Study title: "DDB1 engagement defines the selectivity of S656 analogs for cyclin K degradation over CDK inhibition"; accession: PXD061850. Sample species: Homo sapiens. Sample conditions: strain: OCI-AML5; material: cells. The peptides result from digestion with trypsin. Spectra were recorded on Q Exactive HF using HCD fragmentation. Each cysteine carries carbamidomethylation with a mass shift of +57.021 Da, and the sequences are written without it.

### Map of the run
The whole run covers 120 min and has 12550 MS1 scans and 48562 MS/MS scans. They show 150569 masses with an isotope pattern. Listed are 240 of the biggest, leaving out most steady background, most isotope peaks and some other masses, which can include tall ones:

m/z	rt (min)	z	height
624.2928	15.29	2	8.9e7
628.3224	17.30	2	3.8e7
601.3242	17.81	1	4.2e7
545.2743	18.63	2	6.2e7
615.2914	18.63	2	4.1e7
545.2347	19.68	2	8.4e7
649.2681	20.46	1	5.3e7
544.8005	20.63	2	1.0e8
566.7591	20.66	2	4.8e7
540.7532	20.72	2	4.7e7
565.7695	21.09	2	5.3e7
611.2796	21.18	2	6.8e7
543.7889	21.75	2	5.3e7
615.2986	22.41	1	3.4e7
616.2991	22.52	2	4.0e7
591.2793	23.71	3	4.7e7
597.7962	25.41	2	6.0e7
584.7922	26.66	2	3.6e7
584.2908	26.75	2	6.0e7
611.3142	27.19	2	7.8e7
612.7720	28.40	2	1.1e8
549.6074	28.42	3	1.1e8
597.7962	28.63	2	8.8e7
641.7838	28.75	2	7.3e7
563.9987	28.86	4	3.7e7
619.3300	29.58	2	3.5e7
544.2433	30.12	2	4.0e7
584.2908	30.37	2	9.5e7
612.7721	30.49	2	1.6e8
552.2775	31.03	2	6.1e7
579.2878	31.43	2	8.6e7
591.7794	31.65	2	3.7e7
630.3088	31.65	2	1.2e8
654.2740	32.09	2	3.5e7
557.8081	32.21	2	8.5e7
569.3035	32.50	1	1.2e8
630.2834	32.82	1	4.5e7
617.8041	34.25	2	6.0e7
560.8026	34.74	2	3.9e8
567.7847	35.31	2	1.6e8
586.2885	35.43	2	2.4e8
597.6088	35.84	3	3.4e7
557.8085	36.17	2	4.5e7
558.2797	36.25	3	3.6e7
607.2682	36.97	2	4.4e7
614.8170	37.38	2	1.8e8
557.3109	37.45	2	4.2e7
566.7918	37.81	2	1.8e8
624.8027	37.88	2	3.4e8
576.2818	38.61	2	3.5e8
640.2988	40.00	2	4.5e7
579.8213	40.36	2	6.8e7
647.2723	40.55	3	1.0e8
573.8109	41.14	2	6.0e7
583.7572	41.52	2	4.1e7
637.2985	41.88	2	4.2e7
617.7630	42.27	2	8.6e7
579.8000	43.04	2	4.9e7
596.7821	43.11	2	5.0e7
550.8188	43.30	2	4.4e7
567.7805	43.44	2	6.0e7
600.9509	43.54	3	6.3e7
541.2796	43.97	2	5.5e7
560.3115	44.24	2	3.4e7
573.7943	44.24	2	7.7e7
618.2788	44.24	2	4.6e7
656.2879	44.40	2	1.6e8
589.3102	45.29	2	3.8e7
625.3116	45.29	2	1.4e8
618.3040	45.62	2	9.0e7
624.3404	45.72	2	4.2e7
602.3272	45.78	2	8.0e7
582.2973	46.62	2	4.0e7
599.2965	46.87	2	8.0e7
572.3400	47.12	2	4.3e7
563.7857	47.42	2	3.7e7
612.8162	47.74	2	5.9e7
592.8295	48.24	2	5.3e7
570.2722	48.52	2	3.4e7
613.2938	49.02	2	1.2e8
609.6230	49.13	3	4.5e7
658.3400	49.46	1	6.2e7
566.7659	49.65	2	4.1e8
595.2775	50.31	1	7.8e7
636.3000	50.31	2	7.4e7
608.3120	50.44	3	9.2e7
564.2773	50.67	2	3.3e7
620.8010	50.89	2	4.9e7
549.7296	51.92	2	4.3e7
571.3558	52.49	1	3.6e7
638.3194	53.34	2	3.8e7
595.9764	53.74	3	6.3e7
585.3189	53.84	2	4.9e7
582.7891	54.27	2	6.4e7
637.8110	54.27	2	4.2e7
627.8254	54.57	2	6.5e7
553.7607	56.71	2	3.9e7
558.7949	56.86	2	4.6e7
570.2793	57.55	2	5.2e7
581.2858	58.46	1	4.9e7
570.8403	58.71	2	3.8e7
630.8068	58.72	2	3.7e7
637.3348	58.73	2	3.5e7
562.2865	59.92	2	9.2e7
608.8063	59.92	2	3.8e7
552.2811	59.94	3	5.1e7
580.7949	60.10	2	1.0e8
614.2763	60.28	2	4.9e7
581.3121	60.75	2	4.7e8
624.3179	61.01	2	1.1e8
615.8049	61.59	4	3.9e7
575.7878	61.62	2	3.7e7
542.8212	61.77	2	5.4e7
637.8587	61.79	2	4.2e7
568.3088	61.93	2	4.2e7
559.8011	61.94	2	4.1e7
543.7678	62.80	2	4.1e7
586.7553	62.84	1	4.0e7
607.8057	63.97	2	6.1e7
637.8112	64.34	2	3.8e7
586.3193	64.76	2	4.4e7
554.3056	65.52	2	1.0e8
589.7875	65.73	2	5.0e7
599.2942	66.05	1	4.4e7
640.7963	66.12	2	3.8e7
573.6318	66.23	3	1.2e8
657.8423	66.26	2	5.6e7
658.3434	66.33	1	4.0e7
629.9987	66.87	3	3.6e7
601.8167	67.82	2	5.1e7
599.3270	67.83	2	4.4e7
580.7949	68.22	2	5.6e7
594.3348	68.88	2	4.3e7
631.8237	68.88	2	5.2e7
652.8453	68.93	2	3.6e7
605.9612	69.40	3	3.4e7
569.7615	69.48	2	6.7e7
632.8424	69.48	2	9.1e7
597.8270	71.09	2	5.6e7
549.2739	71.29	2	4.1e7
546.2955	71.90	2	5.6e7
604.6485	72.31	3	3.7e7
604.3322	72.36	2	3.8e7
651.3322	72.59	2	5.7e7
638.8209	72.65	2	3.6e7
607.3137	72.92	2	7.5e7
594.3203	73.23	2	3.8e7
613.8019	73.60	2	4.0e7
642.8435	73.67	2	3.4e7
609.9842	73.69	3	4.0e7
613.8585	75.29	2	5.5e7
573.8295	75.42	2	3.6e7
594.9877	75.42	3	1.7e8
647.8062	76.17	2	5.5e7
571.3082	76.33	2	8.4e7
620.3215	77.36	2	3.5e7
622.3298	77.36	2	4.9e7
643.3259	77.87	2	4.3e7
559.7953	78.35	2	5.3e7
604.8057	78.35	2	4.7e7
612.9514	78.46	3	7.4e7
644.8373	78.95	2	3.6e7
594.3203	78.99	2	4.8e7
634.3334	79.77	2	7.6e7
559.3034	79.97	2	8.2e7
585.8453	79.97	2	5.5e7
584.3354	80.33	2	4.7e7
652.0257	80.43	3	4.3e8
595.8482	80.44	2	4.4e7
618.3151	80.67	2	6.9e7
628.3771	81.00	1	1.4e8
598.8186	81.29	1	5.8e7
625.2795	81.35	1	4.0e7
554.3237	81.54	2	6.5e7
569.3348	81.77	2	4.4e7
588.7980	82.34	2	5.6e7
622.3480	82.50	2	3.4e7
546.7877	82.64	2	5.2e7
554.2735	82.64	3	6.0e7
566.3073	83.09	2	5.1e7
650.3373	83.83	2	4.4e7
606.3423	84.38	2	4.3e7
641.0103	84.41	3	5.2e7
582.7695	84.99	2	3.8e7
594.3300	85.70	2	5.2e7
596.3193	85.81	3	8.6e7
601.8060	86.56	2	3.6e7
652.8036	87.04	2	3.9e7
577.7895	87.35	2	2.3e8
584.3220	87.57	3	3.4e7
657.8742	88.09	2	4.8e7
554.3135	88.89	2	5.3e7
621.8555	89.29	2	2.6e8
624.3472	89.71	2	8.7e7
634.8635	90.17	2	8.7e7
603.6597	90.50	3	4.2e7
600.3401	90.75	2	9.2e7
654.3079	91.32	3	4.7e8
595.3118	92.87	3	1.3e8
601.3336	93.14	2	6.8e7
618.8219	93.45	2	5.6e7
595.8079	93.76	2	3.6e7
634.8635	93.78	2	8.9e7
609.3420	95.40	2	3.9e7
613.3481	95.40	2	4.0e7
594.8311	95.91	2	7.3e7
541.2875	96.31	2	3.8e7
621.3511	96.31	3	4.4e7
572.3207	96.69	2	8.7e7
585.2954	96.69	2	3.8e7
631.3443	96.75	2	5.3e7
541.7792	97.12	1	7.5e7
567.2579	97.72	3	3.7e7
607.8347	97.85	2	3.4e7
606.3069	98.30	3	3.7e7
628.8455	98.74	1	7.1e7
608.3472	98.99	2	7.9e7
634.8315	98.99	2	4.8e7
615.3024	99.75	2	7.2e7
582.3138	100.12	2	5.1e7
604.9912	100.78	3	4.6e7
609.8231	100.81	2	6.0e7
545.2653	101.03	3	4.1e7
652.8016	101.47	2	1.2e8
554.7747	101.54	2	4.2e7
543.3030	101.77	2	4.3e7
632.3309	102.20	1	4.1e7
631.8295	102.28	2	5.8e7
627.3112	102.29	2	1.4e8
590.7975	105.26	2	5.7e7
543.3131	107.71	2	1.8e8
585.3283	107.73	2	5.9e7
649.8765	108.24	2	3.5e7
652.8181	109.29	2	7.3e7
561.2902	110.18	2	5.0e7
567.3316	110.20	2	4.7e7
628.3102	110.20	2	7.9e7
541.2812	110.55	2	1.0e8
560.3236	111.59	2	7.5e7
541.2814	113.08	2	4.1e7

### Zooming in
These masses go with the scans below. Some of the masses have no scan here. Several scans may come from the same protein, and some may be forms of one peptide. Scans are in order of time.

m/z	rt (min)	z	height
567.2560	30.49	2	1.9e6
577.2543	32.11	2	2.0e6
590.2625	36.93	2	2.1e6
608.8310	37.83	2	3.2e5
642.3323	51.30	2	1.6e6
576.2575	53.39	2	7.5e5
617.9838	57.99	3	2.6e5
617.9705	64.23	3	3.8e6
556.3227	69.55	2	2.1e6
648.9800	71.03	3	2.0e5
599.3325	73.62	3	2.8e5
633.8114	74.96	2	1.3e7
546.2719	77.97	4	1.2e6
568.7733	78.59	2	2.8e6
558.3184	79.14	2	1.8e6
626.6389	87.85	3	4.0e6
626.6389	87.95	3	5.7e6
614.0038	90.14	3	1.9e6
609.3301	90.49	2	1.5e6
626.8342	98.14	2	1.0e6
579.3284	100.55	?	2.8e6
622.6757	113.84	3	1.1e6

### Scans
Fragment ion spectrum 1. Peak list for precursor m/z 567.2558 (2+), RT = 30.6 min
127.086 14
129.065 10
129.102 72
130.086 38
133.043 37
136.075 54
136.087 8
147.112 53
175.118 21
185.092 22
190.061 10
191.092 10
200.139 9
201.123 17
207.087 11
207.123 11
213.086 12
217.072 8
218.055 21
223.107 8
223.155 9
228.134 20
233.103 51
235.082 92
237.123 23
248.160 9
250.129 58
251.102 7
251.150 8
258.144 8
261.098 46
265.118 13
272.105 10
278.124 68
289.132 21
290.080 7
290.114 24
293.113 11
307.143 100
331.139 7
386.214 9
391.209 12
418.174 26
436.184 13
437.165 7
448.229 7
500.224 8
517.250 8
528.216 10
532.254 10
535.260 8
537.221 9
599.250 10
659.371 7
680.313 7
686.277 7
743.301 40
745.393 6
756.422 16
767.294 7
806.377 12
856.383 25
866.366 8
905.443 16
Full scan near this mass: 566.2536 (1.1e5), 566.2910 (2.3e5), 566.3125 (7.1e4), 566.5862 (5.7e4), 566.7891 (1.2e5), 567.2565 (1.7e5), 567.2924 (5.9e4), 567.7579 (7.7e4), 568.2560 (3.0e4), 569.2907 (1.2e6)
Proposed peptide: [Delta:H(2)C(2)]-NHLGSYECK - 0.90
Source protein: Splicing factor 3A subunit 2 (SF3A2, Q15428)
Identified fragments: 147.112 [y1 +K]; 307.143 [y2 +C]; 436.184 [y3 +E]; 599.250 [y4 +Y]; 686.277 [y5 +S]; 743.301 [y6 +G]; 856.383 [y7 +L]; 278.124 [b2 +[Delta:H(2)C(2)]-NH]; 391.209 [b3 +L]; 448.229 [b4 +G]; 535.260 [b5 +S]; 129.102 [y1-H2O]; 130.086 [y1-NH3]; 289.132 [y2-H2O]; 290.114 [y2-NH3]; 418.174 [y3-H2O]; 261.098 [b2-NH3]; 517.250 [b5-H2O]; 680.313 [b6-H2O]; 250.129 [a2]; 223.107 [int(SY-CO)]; 223.155 [int(HL-CO)]; 251.102 [int(SY)]; 251.150 [int(HL)]; 258.144 [int(LGS)]; 265.118 [int(YE-CO)]; 290.080 [int(EC)]; 293.113 [int(YE)]; 437.165 [int(GSYE)]; 133.043 [C(cam) immonium]; 136.075 [Y immonium]

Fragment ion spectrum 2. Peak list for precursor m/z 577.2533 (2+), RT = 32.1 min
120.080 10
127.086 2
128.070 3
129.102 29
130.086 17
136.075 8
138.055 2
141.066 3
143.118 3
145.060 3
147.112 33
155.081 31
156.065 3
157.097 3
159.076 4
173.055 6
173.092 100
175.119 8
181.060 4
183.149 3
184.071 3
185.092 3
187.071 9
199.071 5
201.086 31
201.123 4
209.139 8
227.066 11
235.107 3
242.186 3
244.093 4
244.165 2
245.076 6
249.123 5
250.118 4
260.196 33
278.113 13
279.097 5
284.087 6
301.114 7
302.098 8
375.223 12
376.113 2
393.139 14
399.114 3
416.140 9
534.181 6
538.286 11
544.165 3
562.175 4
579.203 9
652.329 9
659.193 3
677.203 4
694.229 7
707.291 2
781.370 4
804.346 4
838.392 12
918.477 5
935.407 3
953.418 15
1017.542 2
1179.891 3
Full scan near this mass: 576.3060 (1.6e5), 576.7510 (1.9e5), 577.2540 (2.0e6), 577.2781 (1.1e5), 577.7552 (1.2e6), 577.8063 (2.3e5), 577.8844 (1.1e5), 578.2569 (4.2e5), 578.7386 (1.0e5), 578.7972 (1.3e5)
Proposed peptide: AEDGENYDIK - 0.99
Source protein: Tubulin-specific chaperone A (TBCA, O75347)
Identified fragments: 147.112 [y1 +K]; 260.196 [y2 +I]; 375.223 [y3 +D]; 538.286 [y4 +Y]; 652.329 [y5 +N]; 781.370 [y6 +E]; 838.392 [y7 +G]; 953.418 [y8 +D]; 201.086 [b2 +AE]; 129.102 [y1-H2O]; 130.086 [y1-NH3]; 242.186 [y2-H2O]; 935.407 [y8-H2O]; 173.092 [a2]; 145.060 [int(DG-CO)]; 159.076 [int(GE-CO)]; 173.055 [int(DG)]; 187.071 [int(GE)]; 227.066 [int(ED-H2O)]; 244.093 [int(EN)]; 245.076 [int(ED)]; 250.118 [int(NY-CO)]; 278.113 [int(NY)]; 279.097 [int(YD)]; 284.087 [int(EDG-H2O)]; 301.114 [int(GEN)]; 302.098 [int(EDG)]; 393.139 [int(NYD)]; 416.140 [int(DGEN)]; 136.075 [Y immonium]

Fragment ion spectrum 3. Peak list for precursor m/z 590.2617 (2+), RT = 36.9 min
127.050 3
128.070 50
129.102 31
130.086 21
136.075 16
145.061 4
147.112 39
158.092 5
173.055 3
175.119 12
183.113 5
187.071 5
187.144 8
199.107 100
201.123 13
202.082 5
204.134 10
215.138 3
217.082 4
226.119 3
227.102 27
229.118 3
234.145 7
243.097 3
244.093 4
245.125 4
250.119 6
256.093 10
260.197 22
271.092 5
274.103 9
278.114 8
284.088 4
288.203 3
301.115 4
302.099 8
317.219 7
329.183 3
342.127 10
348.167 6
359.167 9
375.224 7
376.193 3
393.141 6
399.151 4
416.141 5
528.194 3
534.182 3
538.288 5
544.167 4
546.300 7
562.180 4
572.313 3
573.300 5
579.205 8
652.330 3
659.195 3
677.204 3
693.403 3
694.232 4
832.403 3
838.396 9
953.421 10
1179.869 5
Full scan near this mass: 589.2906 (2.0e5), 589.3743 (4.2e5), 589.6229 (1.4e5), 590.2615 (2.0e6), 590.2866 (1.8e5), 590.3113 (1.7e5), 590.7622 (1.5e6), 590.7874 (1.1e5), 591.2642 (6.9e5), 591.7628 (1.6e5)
Against scan 2, the neutral mass is about 26.02 Da heavier. Recurring here: scan 2's y1, y2, y3, y4, y5, y7 and y8. Moved by the same mass: that scan's b2 to 227.102.
Proposed peptide: [Delta:H(2)C(2)]-AEDGENYDIK - 0.90
Source protein: Tubulin-specific chaperone A (TBCA, O75347)
Identified fragments: 147.112 [y1 +K]; 260.197 [y2 +I]; 375.224 [y3 +D]; 538.288 [y4 +Y]; 652.330 [y5 +N]; 838.396 [y7 +GE]; 953.421 [y8 +D]; 227.102 [b2 +[Delta:H(2)C(2)]-AE]; 342.127 [b3 +D]; 399.151 [b4 +G]; 528.194 [b5 +E]; 129.102 [y1-H2O]; 130.086 [y1-NH3]; 199.107 [a2]; 145.061 [int(DG-CO)]; 173.055 [int(DG)]; 187.071 [int(GE)]; 201.123 [int(DI-CO)]; 229.118 [int(DI)]; 244.093 [int(EN)]; 250.119 [int(NY-CO)]; 278.114 [int(NY)]; 284.088 [int(EDG-H2O)]; 301.115 [int(GEN)]; 302.099 [int(EDG)]; 393.141 [int(NYD)]; 416.141 [int(DGEN)]; 136.075 [Y immonium]

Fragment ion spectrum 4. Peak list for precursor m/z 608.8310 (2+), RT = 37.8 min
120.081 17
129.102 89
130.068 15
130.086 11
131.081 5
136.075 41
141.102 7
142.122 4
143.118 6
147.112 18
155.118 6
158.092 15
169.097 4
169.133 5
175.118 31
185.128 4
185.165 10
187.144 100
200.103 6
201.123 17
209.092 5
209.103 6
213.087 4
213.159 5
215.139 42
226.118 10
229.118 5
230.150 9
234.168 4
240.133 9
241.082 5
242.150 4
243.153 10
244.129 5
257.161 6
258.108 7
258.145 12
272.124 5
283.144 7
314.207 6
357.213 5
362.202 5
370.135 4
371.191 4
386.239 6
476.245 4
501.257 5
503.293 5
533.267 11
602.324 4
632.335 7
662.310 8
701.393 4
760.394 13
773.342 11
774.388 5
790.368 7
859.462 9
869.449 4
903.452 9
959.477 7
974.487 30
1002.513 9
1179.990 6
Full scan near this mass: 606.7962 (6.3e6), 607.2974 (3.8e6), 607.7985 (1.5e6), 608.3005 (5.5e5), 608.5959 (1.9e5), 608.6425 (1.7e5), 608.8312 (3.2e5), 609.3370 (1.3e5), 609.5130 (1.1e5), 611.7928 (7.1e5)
Proposed peptide: TIVLQEGNSQK - 0.99
Source protein: Kinetochore protein Nuf2 (NUF2, Q9BZD4)
Identified fragments: 147.112 [y1 +K]; 362.202 [y3 +SQ]; 476.245 [y4 +N]; 533.267 [y5 +G]; 662.310 [y6 +E]; 790.368 [y7 +Q]; 903.452 [y8 +L]; 1002.513 [y9 +V]; 215.139 [b2 +TI]; 314.207 [b3 +V]; 129.102 [y1-H2O]; 130.086 [y1-NH3]; 257.161 [y2-H2O]; 258.145 [y2-NH3]; 773.342 [y7-NH3]; 187.144 [a2]; 371.191 [int(LQE)]

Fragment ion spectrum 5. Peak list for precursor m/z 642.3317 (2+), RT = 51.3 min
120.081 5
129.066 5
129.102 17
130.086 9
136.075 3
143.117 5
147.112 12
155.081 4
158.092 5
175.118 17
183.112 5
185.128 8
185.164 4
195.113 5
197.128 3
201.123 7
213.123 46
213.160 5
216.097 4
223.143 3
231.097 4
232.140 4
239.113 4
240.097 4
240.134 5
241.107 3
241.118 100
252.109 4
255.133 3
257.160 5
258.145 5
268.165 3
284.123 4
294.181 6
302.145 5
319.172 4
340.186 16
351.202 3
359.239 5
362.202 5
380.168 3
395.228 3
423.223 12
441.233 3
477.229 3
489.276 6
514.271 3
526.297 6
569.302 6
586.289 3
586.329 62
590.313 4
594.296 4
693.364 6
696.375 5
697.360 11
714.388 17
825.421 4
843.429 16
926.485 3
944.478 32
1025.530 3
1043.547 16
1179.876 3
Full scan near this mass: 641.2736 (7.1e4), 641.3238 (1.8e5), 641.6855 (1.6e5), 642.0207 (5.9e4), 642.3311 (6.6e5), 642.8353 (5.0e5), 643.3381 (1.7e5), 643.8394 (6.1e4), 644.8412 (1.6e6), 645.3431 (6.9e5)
Proposed peptide: [Delta:H(2)C(2)]-VDVTEQPGLSGR - 0.85; or none of these - 0.15
Source protein: Thioredoxin-related transmembrane protein 1 (TMX1, Q9H3N1)
Identified fragments: 175.118 [y1 +R]; 232.140 [y2 +G]; 319.172 [y3 +S]; 489.276 [y5 +GL]; 586.329 [y6 +P]; 714.388 [y7 +Q]; 843.429 [y8 +E]; 944.478 [y9 +T]; 1043.547 [y10 +V]; 241.118 [b2 +[Delta:H(2)C(2)]-VD]; 340.186 [b3 +V]; 441.233 [b4 +T]; 158.092 [y1-NH3]; 302.145 [y3-NH3]; 569.302 [y6-NH3]; 696.375 [y7-H2O]; 697.360 [y7-NH3]; 825.421 [y8-H2O]; 1025.530 [y10-H2O]; 423.223 [b4-H2O]; 213.123 [a2]; 155.081 [int(PG)]; 183.112 [int(VT-H2O)]; 201.123 [int(VT)]; 231.097 [int(TE)]; 240.134 [int(GLS-H2O)]; 258.145 [int(GLS)]; 268.165 [int(PGL)]

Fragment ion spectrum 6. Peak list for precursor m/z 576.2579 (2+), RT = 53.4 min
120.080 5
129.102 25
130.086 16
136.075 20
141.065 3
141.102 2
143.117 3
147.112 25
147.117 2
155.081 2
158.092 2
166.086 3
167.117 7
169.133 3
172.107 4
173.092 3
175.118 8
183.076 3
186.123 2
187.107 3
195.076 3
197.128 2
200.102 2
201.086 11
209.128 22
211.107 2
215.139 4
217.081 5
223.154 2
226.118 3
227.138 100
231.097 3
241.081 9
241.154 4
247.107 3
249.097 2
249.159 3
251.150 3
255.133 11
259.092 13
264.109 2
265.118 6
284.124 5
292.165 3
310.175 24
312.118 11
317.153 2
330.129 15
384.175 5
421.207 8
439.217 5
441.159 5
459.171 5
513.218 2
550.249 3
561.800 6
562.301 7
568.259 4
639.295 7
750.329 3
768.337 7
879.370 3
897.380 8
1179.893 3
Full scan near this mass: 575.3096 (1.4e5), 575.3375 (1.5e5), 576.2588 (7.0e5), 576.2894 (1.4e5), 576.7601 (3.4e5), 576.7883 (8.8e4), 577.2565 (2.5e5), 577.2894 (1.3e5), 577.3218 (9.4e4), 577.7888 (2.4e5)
Proposed peptide: [Delta:H(2)C(2)]-DLEEAEEYK - 0.90
Source protein: Tubulin-specific chaperone A (TBCA, O75347)
Identified fragments: 147.112 [y1 +K]; 310.175 [y2 +Y]; 439.217 [y3 +E]; 568.259 [y4 +E]; 639.295 [y5 +A]; 768.337 [y6 +E]; 897.380 [y7 +E]; 255.133 [b2 +[Delta:H(2)C(2)]-DL]; 384.175 [b3 +E]; 513.218 [b4 +E]; 129.102 [y1-H2O]; 130.086 [y1-NH3]; 292.165 [y2-H2O]; 421.207 [y3-H2O]; 550.249 [y4-H2O]; 750.329 [y6-H2O]; 879.370 [y7-H2O]; 227.138 [a2]; 173.092 [int(EA-CO)]; 183.076 [int(EA-H2O)]; 201.086 [int(EA)]; 231.097 [int(EE-CO)]; 241.081 [int(EE-H2O)]; 259.092 [int(EE)]; 312.118 [int(EEA-H2O)]; 330.129 [int(EEA)]; 459.171 [int(EEAE)]; 136.075 [Y immonium]

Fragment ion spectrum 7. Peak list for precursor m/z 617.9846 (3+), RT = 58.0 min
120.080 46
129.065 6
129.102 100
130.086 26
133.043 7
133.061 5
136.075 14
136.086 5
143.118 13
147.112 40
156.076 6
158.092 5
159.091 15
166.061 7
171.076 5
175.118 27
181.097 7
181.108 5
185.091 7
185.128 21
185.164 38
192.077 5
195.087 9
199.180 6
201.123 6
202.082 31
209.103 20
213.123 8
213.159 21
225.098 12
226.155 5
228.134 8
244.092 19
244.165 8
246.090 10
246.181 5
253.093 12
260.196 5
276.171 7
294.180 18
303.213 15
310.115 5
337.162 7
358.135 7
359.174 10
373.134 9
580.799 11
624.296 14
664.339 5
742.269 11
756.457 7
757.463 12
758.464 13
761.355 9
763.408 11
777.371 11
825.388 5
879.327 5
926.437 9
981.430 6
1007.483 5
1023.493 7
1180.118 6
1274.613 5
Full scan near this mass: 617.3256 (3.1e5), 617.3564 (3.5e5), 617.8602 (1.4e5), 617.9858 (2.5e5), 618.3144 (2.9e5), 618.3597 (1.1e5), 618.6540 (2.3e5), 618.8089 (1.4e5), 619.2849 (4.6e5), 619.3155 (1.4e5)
Proposed peptide: VLLDHGAGINTHSNEFK - 0.90
Source protein: Ankyrin repeat and KH domain-containing protein 1 (ANKHD1, Q8IWZ3)
Identified fragments: 147.112 [y1 +K]; 294.180 [y2 +F]; 624.296 [y5 +SNE]; 761.355 [y6 +H]; 1274.613 [y12]; 213.159 [b2 +VL]; 763.408 [b8]; 129.102 [y1-H2O]; 130.086 [y1-NH3]; 276.171 [y2-H2O]; 185.164 [a2]; 310.115 [int(DHG)]; 120.080 [F immonium]

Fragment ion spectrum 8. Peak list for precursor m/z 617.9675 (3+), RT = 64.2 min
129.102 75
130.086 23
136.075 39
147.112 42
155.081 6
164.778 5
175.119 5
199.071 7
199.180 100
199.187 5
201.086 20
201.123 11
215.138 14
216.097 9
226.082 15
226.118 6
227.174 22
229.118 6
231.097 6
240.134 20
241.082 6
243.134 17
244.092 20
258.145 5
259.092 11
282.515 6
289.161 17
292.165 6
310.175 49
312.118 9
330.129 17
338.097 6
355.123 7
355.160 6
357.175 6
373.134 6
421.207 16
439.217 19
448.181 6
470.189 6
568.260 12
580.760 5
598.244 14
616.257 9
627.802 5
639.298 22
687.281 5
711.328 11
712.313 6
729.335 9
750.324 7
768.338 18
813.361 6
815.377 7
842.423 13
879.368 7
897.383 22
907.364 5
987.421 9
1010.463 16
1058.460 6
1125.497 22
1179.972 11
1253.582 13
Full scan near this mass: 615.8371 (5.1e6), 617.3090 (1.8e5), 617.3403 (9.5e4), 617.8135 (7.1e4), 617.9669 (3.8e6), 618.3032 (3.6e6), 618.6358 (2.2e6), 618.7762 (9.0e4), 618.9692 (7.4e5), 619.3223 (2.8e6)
Against scan 6, this peptide measures about 700.38 Da heavier. The peaks in common include that scan's y1, y2, y3, y4, y5, y6 and y7.
Proposed peptide: ILENEKDLEEAEEYK - 0.99
Source protein: Tubulin-specific chaperone A (TBCA, O75347)
Identified fragments: 147.112 [y1 +K]; 310.175 [y2 +Y]; 439.217 [y3 +E]; 568.260 [y4 +E]; 639.298 [y5 +A]; 768.338 [y6 +E]; 897.383 [y7 +E]; 1010.463 [y8 +L]; 1125.497 [y9 +D]; 1253.582 [y10 +K]; 813.361 [y13++ +ENE]; 227.174 [b2 +IL]; 842.423 [b7]; 129.102 [y1-H2O]; 130.086 [y1-NH3]; 292.165 [y2-H2O]; 421.207 [y3-H2O]; 750.324 [y6-H2O]; 879.368 [y7-H2O]; 199.180 [a2]; 201.086 [int(EA)]; 201.123 [int(DL-CO)]; 215.138 [int(LE-CO)]; 216.097 [int(EN-CO)]; 226.082 [int(EN-H2O)]; 229.118 [int(DL)]; 231.097 [int(EE-CO)]; 240.134 [int(EK-H2O)]; 241.082 [int(EE-H2O)]; 243.134 [int(LE)]; 244.092 [int(EN)]; 258.145 [int(EK)]; 259.092 [int(EE)]; 312.118 [int(EEA-H2O)]; 330.129 [int(EEA)]; 355.123 [int(ENE-H2O)]; 357.175 [int(LEN)]; 373.134 [int(ENE)]; 136.075 [Y immonium]

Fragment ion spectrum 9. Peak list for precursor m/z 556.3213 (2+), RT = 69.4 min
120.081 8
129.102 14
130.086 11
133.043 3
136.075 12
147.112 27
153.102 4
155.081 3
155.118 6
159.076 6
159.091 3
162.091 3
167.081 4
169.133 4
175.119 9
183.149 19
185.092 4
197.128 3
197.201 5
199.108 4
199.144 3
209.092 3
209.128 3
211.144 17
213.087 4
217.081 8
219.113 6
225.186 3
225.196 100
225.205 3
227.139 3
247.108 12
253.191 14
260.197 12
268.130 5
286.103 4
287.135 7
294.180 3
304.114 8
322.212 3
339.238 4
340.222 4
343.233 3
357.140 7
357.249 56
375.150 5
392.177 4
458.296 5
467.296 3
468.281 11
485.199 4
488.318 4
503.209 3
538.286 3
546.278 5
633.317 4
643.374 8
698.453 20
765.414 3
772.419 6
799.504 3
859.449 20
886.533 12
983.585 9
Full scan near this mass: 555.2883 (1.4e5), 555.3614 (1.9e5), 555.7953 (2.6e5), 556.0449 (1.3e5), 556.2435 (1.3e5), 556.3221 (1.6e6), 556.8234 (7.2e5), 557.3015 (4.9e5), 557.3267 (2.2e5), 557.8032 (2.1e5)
Proposed peptide: [Delta:H(2)C(2)]-LLSESAQPLK - 0.90
Source protein: Thioredoxin-related transmembrane protein 1 (TMX1, Q9H3N1)
Identified fragments: 147.112 [y1 +K]; 260.197 [y2 +L]; 357.249 [y3 +P]; 643.374 [y6 +SAQ]; 772.419 [y7 +E]; 859.449 [y8 +S]; 253.191 [b2 +[Delta:H(2)C(2)]-LL]; 340.222 [b3 +S]; 129.102 [y1-H2O]; 130.086 [y1-NH3]; 339.238 [y3-H2O]; 467.296 [y4-H2O]; 468.281 [y4-NH3]; 322.212 [b3-H2O]; 538.286 [b5-H2O]; 225.196 [a2]; 159.076 [int(SA)]; 183.149 [int(PL-CO)]; 211.144 [int(PL)]; 217.081 [int(SE)]; 286.103 [int(SES-H2O)]; 287.135 [int(SAQ)]; 304.114 [int(SES)]; 375.150 [int(SESA)]

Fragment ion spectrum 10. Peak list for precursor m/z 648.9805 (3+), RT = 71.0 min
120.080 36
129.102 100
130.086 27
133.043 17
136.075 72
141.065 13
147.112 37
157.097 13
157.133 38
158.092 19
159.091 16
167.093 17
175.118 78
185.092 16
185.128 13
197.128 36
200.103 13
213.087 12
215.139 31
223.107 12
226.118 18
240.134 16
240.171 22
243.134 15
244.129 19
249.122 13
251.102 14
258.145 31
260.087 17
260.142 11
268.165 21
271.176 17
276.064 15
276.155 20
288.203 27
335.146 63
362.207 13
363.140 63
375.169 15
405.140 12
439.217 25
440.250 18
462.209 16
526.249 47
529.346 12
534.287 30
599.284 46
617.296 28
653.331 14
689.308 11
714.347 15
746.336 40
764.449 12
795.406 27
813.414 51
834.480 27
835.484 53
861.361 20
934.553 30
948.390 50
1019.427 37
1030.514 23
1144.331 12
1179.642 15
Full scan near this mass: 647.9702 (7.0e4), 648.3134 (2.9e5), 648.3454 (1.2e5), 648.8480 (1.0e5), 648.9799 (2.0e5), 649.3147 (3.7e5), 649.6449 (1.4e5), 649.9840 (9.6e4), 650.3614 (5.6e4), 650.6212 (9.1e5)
Proposed peptide: ELMKDPVIASDGYSYEK - 0.99
Source protein: WD repeat, SAM and U-box domain-containing protein 1 (WDSUB1, Q8N9V3)
Identified fragments: 147.112 [y1 +K]; 276.155 [y2 +E]; 439.217 [y3 +Y]; 526.249 [y4 +S]; 689.308 [y5 +Y]; 746.336 [y6 +G]; 861.361 [y7 +D]; 948.390 [y8 +S]; 1019.427 [y9 +A]; 243.134 [b2 +EL]; 617.296 [b5 +MKD]; 714.347 [b6 +P]; 813.414 [b7 +V]; 129.102 [y1-H2O]; 130.086 [y1-NH3]; 258.145 [y2-H2O]; 599.284 [b5-H2O]; 795.406 [b7-H2O]; 215.139 [a2]; 260.087 [int(SDG)]; 375.169 [int(MKD)]; 440.250 [int(KDPV)]; 136.075 [Y immonium]

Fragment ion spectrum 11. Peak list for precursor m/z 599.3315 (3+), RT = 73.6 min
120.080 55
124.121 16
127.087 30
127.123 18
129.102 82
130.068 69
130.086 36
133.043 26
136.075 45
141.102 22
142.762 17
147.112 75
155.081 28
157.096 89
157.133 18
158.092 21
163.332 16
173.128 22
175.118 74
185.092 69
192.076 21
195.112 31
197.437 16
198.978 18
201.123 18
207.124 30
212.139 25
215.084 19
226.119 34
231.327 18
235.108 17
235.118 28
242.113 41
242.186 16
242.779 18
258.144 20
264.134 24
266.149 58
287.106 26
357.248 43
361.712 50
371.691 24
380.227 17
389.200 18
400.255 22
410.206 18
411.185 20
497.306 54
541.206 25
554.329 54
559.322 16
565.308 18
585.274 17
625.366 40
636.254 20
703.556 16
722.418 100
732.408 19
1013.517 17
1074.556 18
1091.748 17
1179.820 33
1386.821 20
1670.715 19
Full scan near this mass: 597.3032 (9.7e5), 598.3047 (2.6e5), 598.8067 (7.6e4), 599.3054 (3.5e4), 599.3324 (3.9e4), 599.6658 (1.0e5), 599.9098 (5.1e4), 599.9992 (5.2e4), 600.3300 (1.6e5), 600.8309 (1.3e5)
Proposed peptide: [Delta:H(2)C(2)]-MEKPPAPPSLPAGPPGVK - 0.35; or none of these - 0.65
Source protein: Splicing factor 3A subunit 2 (SF3A2, Q15428), if the peptide is right
Identified fragments: 147.112 [y1 +K]; 400.255 [y4 +PGV]; 497.306 [y5 +P]; 554.329 [y6 +G]; 625.366 [y7 +A]; 722.418 [y8 +P]; 361.712 [y8++]; 287.106 [b2 +[Delta:H(2)C(2)]-ME]; 389.200 [b7++]; 1074.556 [b10 +PSL]; 129.102 [y1-H2O]; 130.086 [y1-NH3]; 130.068 [a1]; 226.119 [int(PAG)]; 266.149 [int(PPA)]

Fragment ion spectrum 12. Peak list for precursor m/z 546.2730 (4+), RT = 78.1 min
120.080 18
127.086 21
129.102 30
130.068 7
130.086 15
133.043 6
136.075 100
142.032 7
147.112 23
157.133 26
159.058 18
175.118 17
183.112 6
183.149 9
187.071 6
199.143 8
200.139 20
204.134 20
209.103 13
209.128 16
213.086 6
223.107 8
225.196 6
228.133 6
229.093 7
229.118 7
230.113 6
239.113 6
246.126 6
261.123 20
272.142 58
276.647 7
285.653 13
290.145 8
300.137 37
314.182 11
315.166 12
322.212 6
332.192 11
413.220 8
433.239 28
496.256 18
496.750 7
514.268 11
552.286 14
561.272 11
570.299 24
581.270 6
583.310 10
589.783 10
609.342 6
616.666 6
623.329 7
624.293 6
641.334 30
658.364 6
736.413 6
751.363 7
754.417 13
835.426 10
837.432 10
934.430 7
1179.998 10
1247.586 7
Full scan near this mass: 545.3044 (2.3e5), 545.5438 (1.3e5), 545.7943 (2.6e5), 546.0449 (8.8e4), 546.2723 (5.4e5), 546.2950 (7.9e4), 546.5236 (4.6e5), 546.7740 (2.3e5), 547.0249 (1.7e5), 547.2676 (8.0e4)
Proposed peptide: [Delta:H(2)C(2)]-LCLTLHNNEGSYLAHTQGK - 0.85; or none of these - 0.15
Source protein: Splicing factor 3A subunit 2 (SF3A2, Q15428)
Identified fragments: 147.112 [y1 +K]; 204.134 [y2 +G]; 332.192 [y3 +Q]; 433.239 [y4 +T]; 570.299 [y5 +H]; 285.653 [y5++]; 641.334 [y6 +A]; 754.417 [y7 +L]; 300.137 [b2 +[Delta:H(2)C(2)]-LC]; 413.220 [b3 +L]; 514.268 [b4 +T]; 496.750 [b8++]; 561.272 [b9++ +E]; 589.783 [b10++ +G]; 129.102 [y1-H2O]; 130.086 [y1-NH3]; 314.182 [y3-H2O]; 315.166 [y3-NH3]; 552.286 [y5-H2O]; 276.647 [y5-H2O++]; 623.329 [y6-H2O]; 736.413 [y7-H2O]; 496.256 [b4-H2O]; 609.342 [b5-H2O]; 581.270 [b10-NH3++]; 1247.586 [b11-H2O]; 624.293 [b11-H2O++]; 272.142 [a2]; 187.071 [int(EG)]; 209.103 [int(AH)]; 229.093 [int(NN)]; 230.113 [int(TQ)]; 239.113 [int(HT)]; 133.043 [C(cam) immonium]; 136.075 [Y immonium]

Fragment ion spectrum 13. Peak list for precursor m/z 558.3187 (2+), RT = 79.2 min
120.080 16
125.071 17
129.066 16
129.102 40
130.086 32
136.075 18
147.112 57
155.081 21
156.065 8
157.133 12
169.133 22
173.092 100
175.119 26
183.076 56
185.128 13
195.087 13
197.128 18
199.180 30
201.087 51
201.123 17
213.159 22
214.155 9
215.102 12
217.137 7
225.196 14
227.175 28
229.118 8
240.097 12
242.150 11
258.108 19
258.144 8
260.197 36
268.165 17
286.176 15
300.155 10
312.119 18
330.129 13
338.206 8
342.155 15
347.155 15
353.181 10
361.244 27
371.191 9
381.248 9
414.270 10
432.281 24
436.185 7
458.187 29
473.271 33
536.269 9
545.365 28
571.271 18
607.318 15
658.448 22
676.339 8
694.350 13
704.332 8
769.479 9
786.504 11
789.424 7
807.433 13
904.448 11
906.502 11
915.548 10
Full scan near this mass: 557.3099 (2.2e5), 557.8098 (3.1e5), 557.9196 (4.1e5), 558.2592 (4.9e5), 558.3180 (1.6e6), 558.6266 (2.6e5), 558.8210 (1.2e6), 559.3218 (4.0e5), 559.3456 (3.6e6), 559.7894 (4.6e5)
Proposed peptide: [Delta:H(2)C(2)]-SSEQILATLK - 0.90
Source protein: Pre-mRNA-processing factor 19 (PRPF19, Q9UMS4)
Identified fragments: 147.112 [y1 +K]; 260.197 [y2 +L]; 361.244 [y3 +T]; 432.281 [y4 +A]; 545.365 [y5 +L]; 658.448 [y6 +I]; 786.504 [y7 +Q]; 915.548 [y8 +E]; 201.087 [b2 +[Delta:H(2)C(2)]-SS]; 330.129 [b3 +E]; 458.187 [b4 +Q]; 571.271 [b5 +I]; 129.102 [y1-H2O]; 130.086 [y1-NH3]; 414.270 [y4-H2O]; 769.479 [y7-NH3]; 183.076 [b2-H2O]; 312.119 [b3-H2O]; 173.092 [a2]; 157.133 [int(LA-CO)]; 185.128 [int(LA)]; 199.180 [int(IL-CO)]; 214.155 [int(QI-CO)]; 227.175 [int(IL)]; 240.097 [int(EQ-H2O)]; 242.150 [int(QI)]; 258.108 [int(EQ)]; 268.165 [int(LAT-H2O)]; 286.176 [int(LAT)]; 353.181 [int(EQI-H2O)]; 371.191 [int(EQI)]

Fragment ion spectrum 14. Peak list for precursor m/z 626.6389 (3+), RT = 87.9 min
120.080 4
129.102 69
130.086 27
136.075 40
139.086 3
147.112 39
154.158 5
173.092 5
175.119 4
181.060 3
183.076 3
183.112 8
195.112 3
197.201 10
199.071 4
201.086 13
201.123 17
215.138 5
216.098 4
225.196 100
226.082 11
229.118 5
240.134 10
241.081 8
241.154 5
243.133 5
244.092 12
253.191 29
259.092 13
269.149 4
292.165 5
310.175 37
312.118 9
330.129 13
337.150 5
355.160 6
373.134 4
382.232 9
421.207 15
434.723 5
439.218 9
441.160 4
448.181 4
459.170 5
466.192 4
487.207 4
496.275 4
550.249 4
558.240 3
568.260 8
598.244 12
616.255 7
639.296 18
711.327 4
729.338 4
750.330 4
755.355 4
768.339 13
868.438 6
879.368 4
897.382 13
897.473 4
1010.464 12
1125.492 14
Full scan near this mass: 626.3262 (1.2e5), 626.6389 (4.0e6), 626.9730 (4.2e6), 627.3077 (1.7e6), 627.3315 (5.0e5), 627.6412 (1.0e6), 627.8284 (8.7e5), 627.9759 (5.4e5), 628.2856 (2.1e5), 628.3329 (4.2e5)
Relative to scan 8, the neutral mass is about 26.01 Da heavier. The peaks in common include that scan's y2, y3, y4, y5, y6, y7, y8 and y9. Moved by the same mass: that scan's b2 to 253.191, b7 to 868.438.
Proposed peptide: [Delta:H(2)C(2)]-ILENEKDLEEAEEYK - 0.90
Source protein: Tubulin-specific chaperone A (TBCA, O75347)
Identified fragments: 147.112 [y1 +K]; 310.175 [y2 +Y]; 439.218 [y3 +E]; 568.260 [y4 +E]; 639.296 [y5 +A]; 768.339 [y6 +E]; 897.382 [y7 +E]; 1010.464 [y8 +L]; 1125.492 [y9 +D]; 253.191 [b2 +[Delta:H(2)C(2)]-IL]; 382.232 [b3 +E]; 496.275 [b4 +N]; 868.438 [b7 +EKD]; 434.723 [b7++]; 129.102 [y1-H2O]; 130.086 [y1-NH3]; 292.165 [y2-H2O]; 421.207 [y3-H2O]; 550.249 [y4-H2O]; 750.330 [y6-H2O]; 879.368 [y7-H2O]; 225.196 [a2]; 173.092 [int(EA-CO)]; 183.076 [int(EA-H2O)]; 201.086 [int(EA)]; 201.123 [int(DL-CO)]; 215.138 [int(LE-CO)]; 216.098 [int(EN-CO)]; 226.082 [int(EN-H2O)]; 229.118 [int(DL)]; 241.081 [int(EE-H2O)]; 243.133 [int(LE)]; 244.092 [int(EN)]; 259.092 [int(EE)]; 312.118 [int(EEA-H2O)]; 330.129 [int(EEA)]; 373.134 [int(ENE)]; 459.170 [int(EEAE)]; 136.075 [Y immonium]

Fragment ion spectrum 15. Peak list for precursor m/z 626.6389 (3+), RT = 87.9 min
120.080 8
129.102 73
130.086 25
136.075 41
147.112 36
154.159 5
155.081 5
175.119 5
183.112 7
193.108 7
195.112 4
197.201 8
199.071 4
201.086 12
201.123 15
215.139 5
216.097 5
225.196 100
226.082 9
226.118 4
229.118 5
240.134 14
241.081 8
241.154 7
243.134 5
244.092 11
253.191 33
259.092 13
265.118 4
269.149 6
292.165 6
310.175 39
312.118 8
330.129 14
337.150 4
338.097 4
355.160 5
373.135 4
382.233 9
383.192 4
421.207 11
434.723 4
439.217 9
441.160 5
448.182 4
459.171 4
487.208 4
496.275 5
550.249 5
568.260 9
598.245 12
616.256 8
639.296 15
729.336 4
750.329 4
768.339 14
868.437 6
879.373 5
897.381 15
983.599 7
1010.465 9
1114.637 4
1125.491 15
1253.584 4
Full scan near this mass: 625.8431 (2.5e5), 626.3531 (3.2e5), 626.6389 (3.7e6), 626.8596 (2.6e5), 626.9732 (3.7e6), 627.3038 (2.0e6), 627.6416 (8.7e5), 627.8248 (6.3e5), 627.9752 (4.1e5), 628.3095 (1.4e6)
The same precursor as scan 14 and at about the same time. Recurring here: that scan's y2, y3, y4, y5, y6, y7, y8 and y9.
Proposed peptide: [Delta:H(2)C(2)]-ILENEKDLEEAEEYK - 0.90
Source protein: Tubulin-specific chaperone A (TBCA, O75347)
Identified fragments: 147.112 [y1 +K]; 310.175 [y2 +Y]; 439.217 [y3 +E]; 568.260 [y4 +E]; 639.296 [y5 +A]; 768.339 [y6 +E]; 897.381 [y7 +E]; 1010.465 [y8 +L]; 1125.491 [y9 +D]; 1253.584 [y10 +K]; 253.191 [b2 +[Delta:H(2)C(2)]-IL]; 382.233 [b3 +E]; 496.275 [b4 +N]; 868.437 [b7 +EKD]; 434.723 [b7++]; 129.102 [y1-H2O]; 130.086 [y1-NH3]; 292.165 [y2-H2O]; 421.207 [y3-H2O]; 550.249 [y4-H2O]; 750.329 [y6-H2O]; 879.373 [y7-H2O]; 225.196 [a2]; 201.086 [int(EA)]; 201.123 [int(DL-CO)]; 215.139 [int(LE-CO)]; 216.097 [int(EN-CO)]; 226.082 [int(EN-H2O)]; 229.118 [int(DL)]; 241.081 [int(EE-H2O)]; 243.134 [int(LE)]; 244.092 [int(EN)]; 259.092 [int(EE)]; 312.118 [int(EEA-H2O)]; 330.129 [int(EEA)]; 373.135 [int(ENE)]; 459.171 [int(EEAE)]; 136.075 [Y immonium]

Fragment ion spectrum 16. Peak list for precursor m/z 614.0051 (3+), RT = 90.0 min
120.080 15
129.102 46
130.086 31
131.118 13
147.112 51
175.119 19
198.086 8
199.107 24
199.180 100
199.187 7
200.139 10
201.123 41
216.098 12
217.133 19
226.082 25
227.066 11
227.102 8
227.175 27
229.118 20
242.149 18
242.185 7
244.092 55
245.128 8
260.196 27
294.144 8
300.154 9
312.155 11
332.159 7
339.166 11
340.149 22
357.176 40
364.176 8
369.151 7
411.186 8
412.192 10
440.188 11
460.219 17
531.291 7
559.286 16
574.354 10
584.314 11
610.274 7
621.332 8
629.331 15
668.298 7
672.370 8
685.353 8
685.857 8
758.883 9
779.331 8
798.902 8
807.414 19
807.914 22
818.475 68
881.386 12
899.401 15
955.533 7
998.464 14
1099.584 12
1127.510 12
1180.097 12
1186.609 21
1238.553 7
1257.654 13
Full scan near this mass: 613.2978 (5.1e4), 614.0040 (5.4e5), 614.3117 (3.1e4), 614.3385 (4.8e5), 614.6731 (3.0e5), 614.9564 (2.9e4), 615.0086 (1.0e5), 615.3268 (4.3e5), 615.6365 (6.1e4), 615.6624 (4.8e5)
Proposed peptide: ILQDIASGSHPFSQVLK - 0.99
Source protein: NADH-ubiquinone oxidoreductase 75 kDa subunit, mitochondrial (NDUFS1, P28331)
Identified fragments: 147.112 [y1 +K]; 260.196 [y2 +L]; 574.354 [y5 +SQV]; 818.475 [y7 +PF]; 955.533 [y8 +H]; 1099.584 [y10 +GS]; 1186.609 [y11 +S]; 1257.654 [y12 +A]; 629.331 [y12++]; 807.414 [y15++ +QDI]; 227.175 [b2 +IL]; 129.102 [y1-H2O]; 130.086 [y1-NH3]; 242.185 [y2-H2O]; 798.902 [y15-NH3++]; 199.180 [a2]; 198.086 [int(ASG-H2O)]; 216.098 [int(ASG)]; 300.154 [int(DIA)]; 332.159 [int(PFS)]; 357.176 [int(LQD)]; 369.151 [int(SGSH)]; 460.219 [int(PFSQ)]; 559.286 [int(PFSQV)]; 672.370 [int(PFSQVL)]; 120.080 [F immonium]; 807.914 [y15++ 13C]

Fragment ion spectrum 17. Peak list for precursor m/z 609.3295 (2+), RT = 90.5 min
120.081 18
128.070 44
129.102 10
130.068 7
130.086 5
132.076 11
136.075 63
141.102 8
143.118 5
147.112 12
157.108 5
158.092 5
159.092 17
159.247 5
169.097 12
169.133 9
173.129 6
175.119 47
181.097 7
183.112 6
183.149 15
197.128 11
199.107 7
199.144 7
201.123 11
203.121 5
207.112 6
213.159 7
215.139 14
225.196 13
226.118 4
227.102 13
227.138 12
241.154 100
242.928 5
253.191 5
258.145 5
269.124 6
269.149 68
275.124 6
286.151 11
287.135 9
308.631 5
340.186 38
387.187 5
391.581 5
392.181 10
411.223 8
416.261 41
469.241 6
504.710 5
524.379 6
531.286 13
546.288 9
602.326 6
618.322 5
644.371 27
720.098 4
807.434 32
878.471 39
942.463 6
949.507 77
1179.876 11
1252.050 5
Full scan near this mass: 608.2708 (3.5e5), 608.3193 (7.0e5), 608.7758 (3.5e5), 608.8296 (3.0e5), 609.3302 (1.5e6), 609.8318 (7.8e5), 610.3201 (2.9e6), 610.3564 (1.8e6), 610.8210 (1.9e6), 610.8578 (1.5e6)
Proposed peptide: [Delta:H(2)C(2)]-LEAAYLDLQR - 0.85; or none of these - 0.15
Source protein: Tubulin-specific chaperone A (TBCA, O75347)
Identified fragments: 175.119 [y1 +R]; 416.261 [y3 +LQ]; 531.286 [y4 +D]; 644.371 [y5 +L]; 807.434 [y6 +Y]; 878.471 [y7 +A]; 949.507 [y8 +A]; 269.149 [b2 +[Delta:H(2)C(2)]-LE]; 340.186 [b3 +A]; 411.223 [b4 +A]; 157.108 [y1-H2O]; 158.092 [y1-NH3]; 286.151 [y2-NH3]; 241.154 [a2]; 392.181 [int(YLD)]; 136.075 [Y immonium]

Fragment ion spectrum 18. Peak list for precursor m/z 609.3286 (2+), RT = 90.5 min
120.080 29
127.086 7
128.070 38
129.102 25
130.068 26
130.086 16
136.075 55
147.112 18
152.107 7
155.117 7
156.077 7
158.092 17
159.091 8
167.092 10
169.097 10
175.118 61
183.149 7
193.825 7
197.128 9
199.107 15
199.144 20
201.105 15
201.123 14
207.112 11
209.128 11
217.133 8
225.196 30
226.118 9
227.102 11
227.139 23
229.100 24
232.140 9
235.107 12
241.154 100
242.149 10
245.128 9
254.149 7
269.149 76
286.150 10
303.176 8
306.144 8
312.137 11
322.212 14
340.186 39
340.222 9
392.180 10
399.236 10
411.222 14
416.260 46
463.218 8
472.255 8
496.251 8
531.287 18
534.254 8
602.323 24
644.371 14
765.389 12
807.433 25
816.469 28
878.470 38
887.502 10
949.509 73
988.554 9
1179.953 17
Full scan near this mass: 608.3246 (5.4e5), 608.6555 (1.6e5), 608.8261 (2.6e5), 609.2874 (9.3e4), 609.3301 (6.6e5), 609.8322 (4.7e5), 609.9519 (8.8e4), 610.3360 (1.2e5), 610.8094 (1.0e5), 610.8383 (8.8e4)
The same precursor as scan 17 and at about the same time. Recurring here: that scan's b4, y1, y3, y4, y5, y6, y7 and y8.
Proposed peptide: [Delta:H(2)C(2)]-LEAAYLDLQR - 0.90
Source protein: Tubulin-specific chaperone A (TBCA, O75347)
Identified fragments: 175.118 [y1 +R]; 303.176 [y2 +Q]; 416.260 [y3 +L]; 531.287 [y4 +D]; 644.371 [y5 +L]; 807.433 [y6 +Y]; 878.470 [y7 +A]; 949.509 [y8 +A]; 269.149 [b2 +[Delta:H(2)C(2)]-LE]; 340.186 [b3 +A]; 411.222 [b4 +A]; 158.092 [y1-NH3]; 286.150 [y2-NH3]; 399.236 [y3-NH3]; 241.154 [a2]; 207.112 [int(AY-CO)]; 235.107 [int(AY)]; 242.149 [int(LQ)]; 306.144 [int(AAY)]; 392.180 [int(YLD)]; 463.218 [int(AYLD)]; 136.075 [Y immonium]

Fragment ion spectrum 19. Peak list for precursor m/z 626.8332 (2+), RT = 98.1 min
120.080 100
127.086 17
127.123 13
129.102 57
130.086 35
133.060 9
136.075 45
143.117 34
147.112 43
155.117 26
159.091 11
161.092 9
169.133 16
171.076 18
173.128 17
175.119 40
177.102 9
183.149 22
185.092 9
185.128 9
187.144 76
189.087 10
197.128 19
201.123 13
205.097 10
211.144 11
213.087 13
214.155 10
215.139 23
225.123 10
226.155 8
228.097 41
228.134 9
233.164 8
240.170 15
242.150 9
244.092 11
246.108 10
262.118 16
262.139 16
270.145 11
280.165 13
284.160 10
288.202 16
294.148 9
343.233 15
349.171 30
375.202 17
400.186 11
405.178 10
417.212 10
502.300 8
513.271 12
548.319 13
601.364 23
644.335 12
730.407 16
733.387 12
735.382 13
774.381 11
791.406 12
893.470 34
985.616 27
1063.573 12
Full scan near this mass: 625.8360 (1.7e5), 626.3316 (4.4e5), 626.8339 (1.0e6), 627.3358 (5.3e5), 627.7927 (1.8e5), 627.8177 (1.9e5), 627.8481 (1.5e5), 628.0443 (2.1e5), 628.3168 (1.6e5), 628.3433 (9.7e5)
Proposed peptide: [Delta:H(2)C(2)]-KDFINFISDK - 0.85; or none of these - 0.15
Source protein: Thioredoxin-related transmembrane protein 1 (TMX1, Q9H3N1)
Identified fragments: 147.112 [y1 +K]; 262.139 [y2 +D]; 349.171 [y3 +S]; 155.117 [b1 +[Delta:H(2)C(2)]-K]; 270.145 [b2 +D]; 417.212 [b3 +F]; 644.335 [b5 +IN]; 791.406 [b6 +F]; 129.102 [y1-H2O]; 130.086 [y1-NH3]; 400.186 [b3-NH3]; 513.271 [b4-NH3]; 774.381 [b6-NH3]; 127.123 [a1]; 242.150 [a2]; 375.202 [int(FIN)]; 120.080 [F immonium]

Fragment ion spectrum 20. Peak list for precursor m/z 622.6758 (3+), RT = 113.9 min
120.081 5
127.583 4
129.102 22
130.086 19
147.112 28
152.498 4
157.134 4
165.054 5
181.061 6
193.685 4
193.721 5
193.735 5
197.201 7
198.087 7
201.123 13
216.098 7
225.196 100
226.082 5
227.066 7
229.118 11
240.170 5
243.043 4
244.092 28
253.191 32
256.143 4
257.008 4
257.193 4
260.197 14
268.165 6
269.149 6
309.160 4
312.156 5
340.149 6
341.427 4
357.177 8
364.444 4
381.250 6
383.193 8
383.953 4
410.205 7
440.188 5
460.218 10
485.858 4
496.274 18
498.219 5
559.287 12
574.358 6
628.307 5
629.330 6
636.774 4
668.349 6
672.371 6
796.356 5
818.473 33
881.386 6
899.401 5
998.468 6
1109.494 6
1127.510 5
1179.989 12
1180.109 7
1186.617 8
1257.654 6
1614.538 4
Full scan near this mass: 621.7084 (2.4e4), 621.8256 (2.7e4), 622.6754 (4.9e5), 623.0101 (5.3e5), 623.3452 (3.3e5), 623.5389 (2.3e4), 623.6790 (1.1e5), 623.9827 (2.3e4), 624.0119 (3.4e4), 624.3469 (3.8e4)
Compared with scan 16, the neutral mass is about 26.01 Da heavier. The peaks in common include that scan's y1, y2, y5, y7, y11, y12 and y12++. Moved by the same mass: that scan's b2 to 253.191.
Proposed peptide: [Delta:H(2)C(2)]-ILQDIASGSHPFSQVLK - 0.85; or none of these - 0.15
Source protein: NADH-ubiquinone oxidoreductase 75 kDa subunit, mitochondrial (NDUFS1, P28331)
Identified fragments: 147.112 [y1 +K]; 260.197 [y2 +L]; 574.358 [y5 +SQV]; 818.473 [y7 +PF]; 1186.617 [y11]; 1257.654 [y12 +A]; 629.330 [y12++]; 253.191 [b2 +[Delta:H(2)C(2)]-IL]; 381.250 [b3 +Q]; 496.274 [b4 +D]; 129.102 [y1-H2O]; 130.086 [y1-NH3]; 225.196 [a2]; 198.087 [int(SQ-H2O)]; 201.123 [int(DI-CO)]; 216.098 [int(SQ)]; 229.118 [int(DI)]; 244.092 [int(QD)]; 357.177 [int(LQD)]; 460.218 [int(PFSQ)]; 559.287 [int(PFSQV)]; 672.371 [int(PFSQVL)]; 120.081 [F immonium]

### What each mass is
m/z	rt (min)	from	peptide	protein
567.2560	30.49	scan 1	[Delta:H(2)C(2)]-NHLGSYECK	SF3A2
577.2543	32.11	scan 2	AEDGENYDIK	TBCA
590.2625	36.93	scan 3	[Delta:H(2)C(2)]-AEDGENYDIK	TBCA
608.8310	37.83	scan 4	TIVLQEGNSQK	NUF2
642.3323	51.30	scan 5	[Delta:H(2)C(2)]-VDVTEQPGLSGR	TMX1
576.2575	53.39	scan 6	[Delta:H(2)C(2)]-DLEEAEEYK	TBCA
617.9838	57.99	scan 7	VLLDHGAGINTHSNEFK	ANKHD1
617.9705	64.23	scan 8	ILENEKDLEEAEEYK	TBCA
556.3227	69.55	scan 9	[Delta:H(2)C(2)]-LLSESAQPLK	TMX1
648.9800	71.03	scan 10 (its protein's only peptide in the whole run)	ELMKDPVIASDGYSYEK	WDSUB1 (rests on one peptide)
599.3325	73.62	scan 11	[Delta:H(2)C(2)]-MEKPPAPPSLPAGPPGVK (only a guess)	SF3A2, if the peptide is right
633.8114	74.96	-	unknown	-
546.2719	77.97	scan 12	[Delta:H(2)C(2)]-LCLTLHNNEGSYLAHTQGK	SF3A2
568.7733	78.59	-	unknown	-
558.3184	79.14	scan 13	[Delta:H(2)C(2)]-SSEQILATLK	PRPF19
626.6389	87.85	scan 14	[Delta:H(2)C(2)]-ILENEKDLEEAEEYK	TBCA
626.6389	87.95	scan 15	[Delta:H(2)C(2)]-ILENEKDLEEAEEYK	TBCA
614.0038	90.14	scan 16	ILQDIASGSHPFSQVLK	NDUFS1
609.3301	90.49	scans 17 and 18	[Delta:H(2)C(2)]-LEAAYLDLQR	TBCA
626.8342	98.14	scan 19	[Delta:H(2)C(2)]-KDFINFISDK	TMX1
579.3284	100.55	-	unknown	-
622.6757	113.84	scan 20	[Delta:H(2)C(2)]-ILQDIASGSHPFSQVLK	NDUFS1

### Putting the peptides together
- Scans 1 and 12: 2 peptides of Splicing factor 3A subunit 2 (SF3A2, Q15428). These scans cover residues 49-76 of its 464 residues. Scan 11 may belong here too.
- Scans 2, 3, 6, 8, 14, 15, 17 and 18: 4 peptides of Tubulin-specific chaperone A (TBCA, O75347). These scans cover residues 42-51 and 71-95 of its 108 residues.
- Scans 5, 9 and 19: 3 peptides of Thioredoxin-related transmembrane protein 1 (TMX1, Q9H3N1). These scans cover residues 83-94, 121-130 and 224-233 of its 280 residues.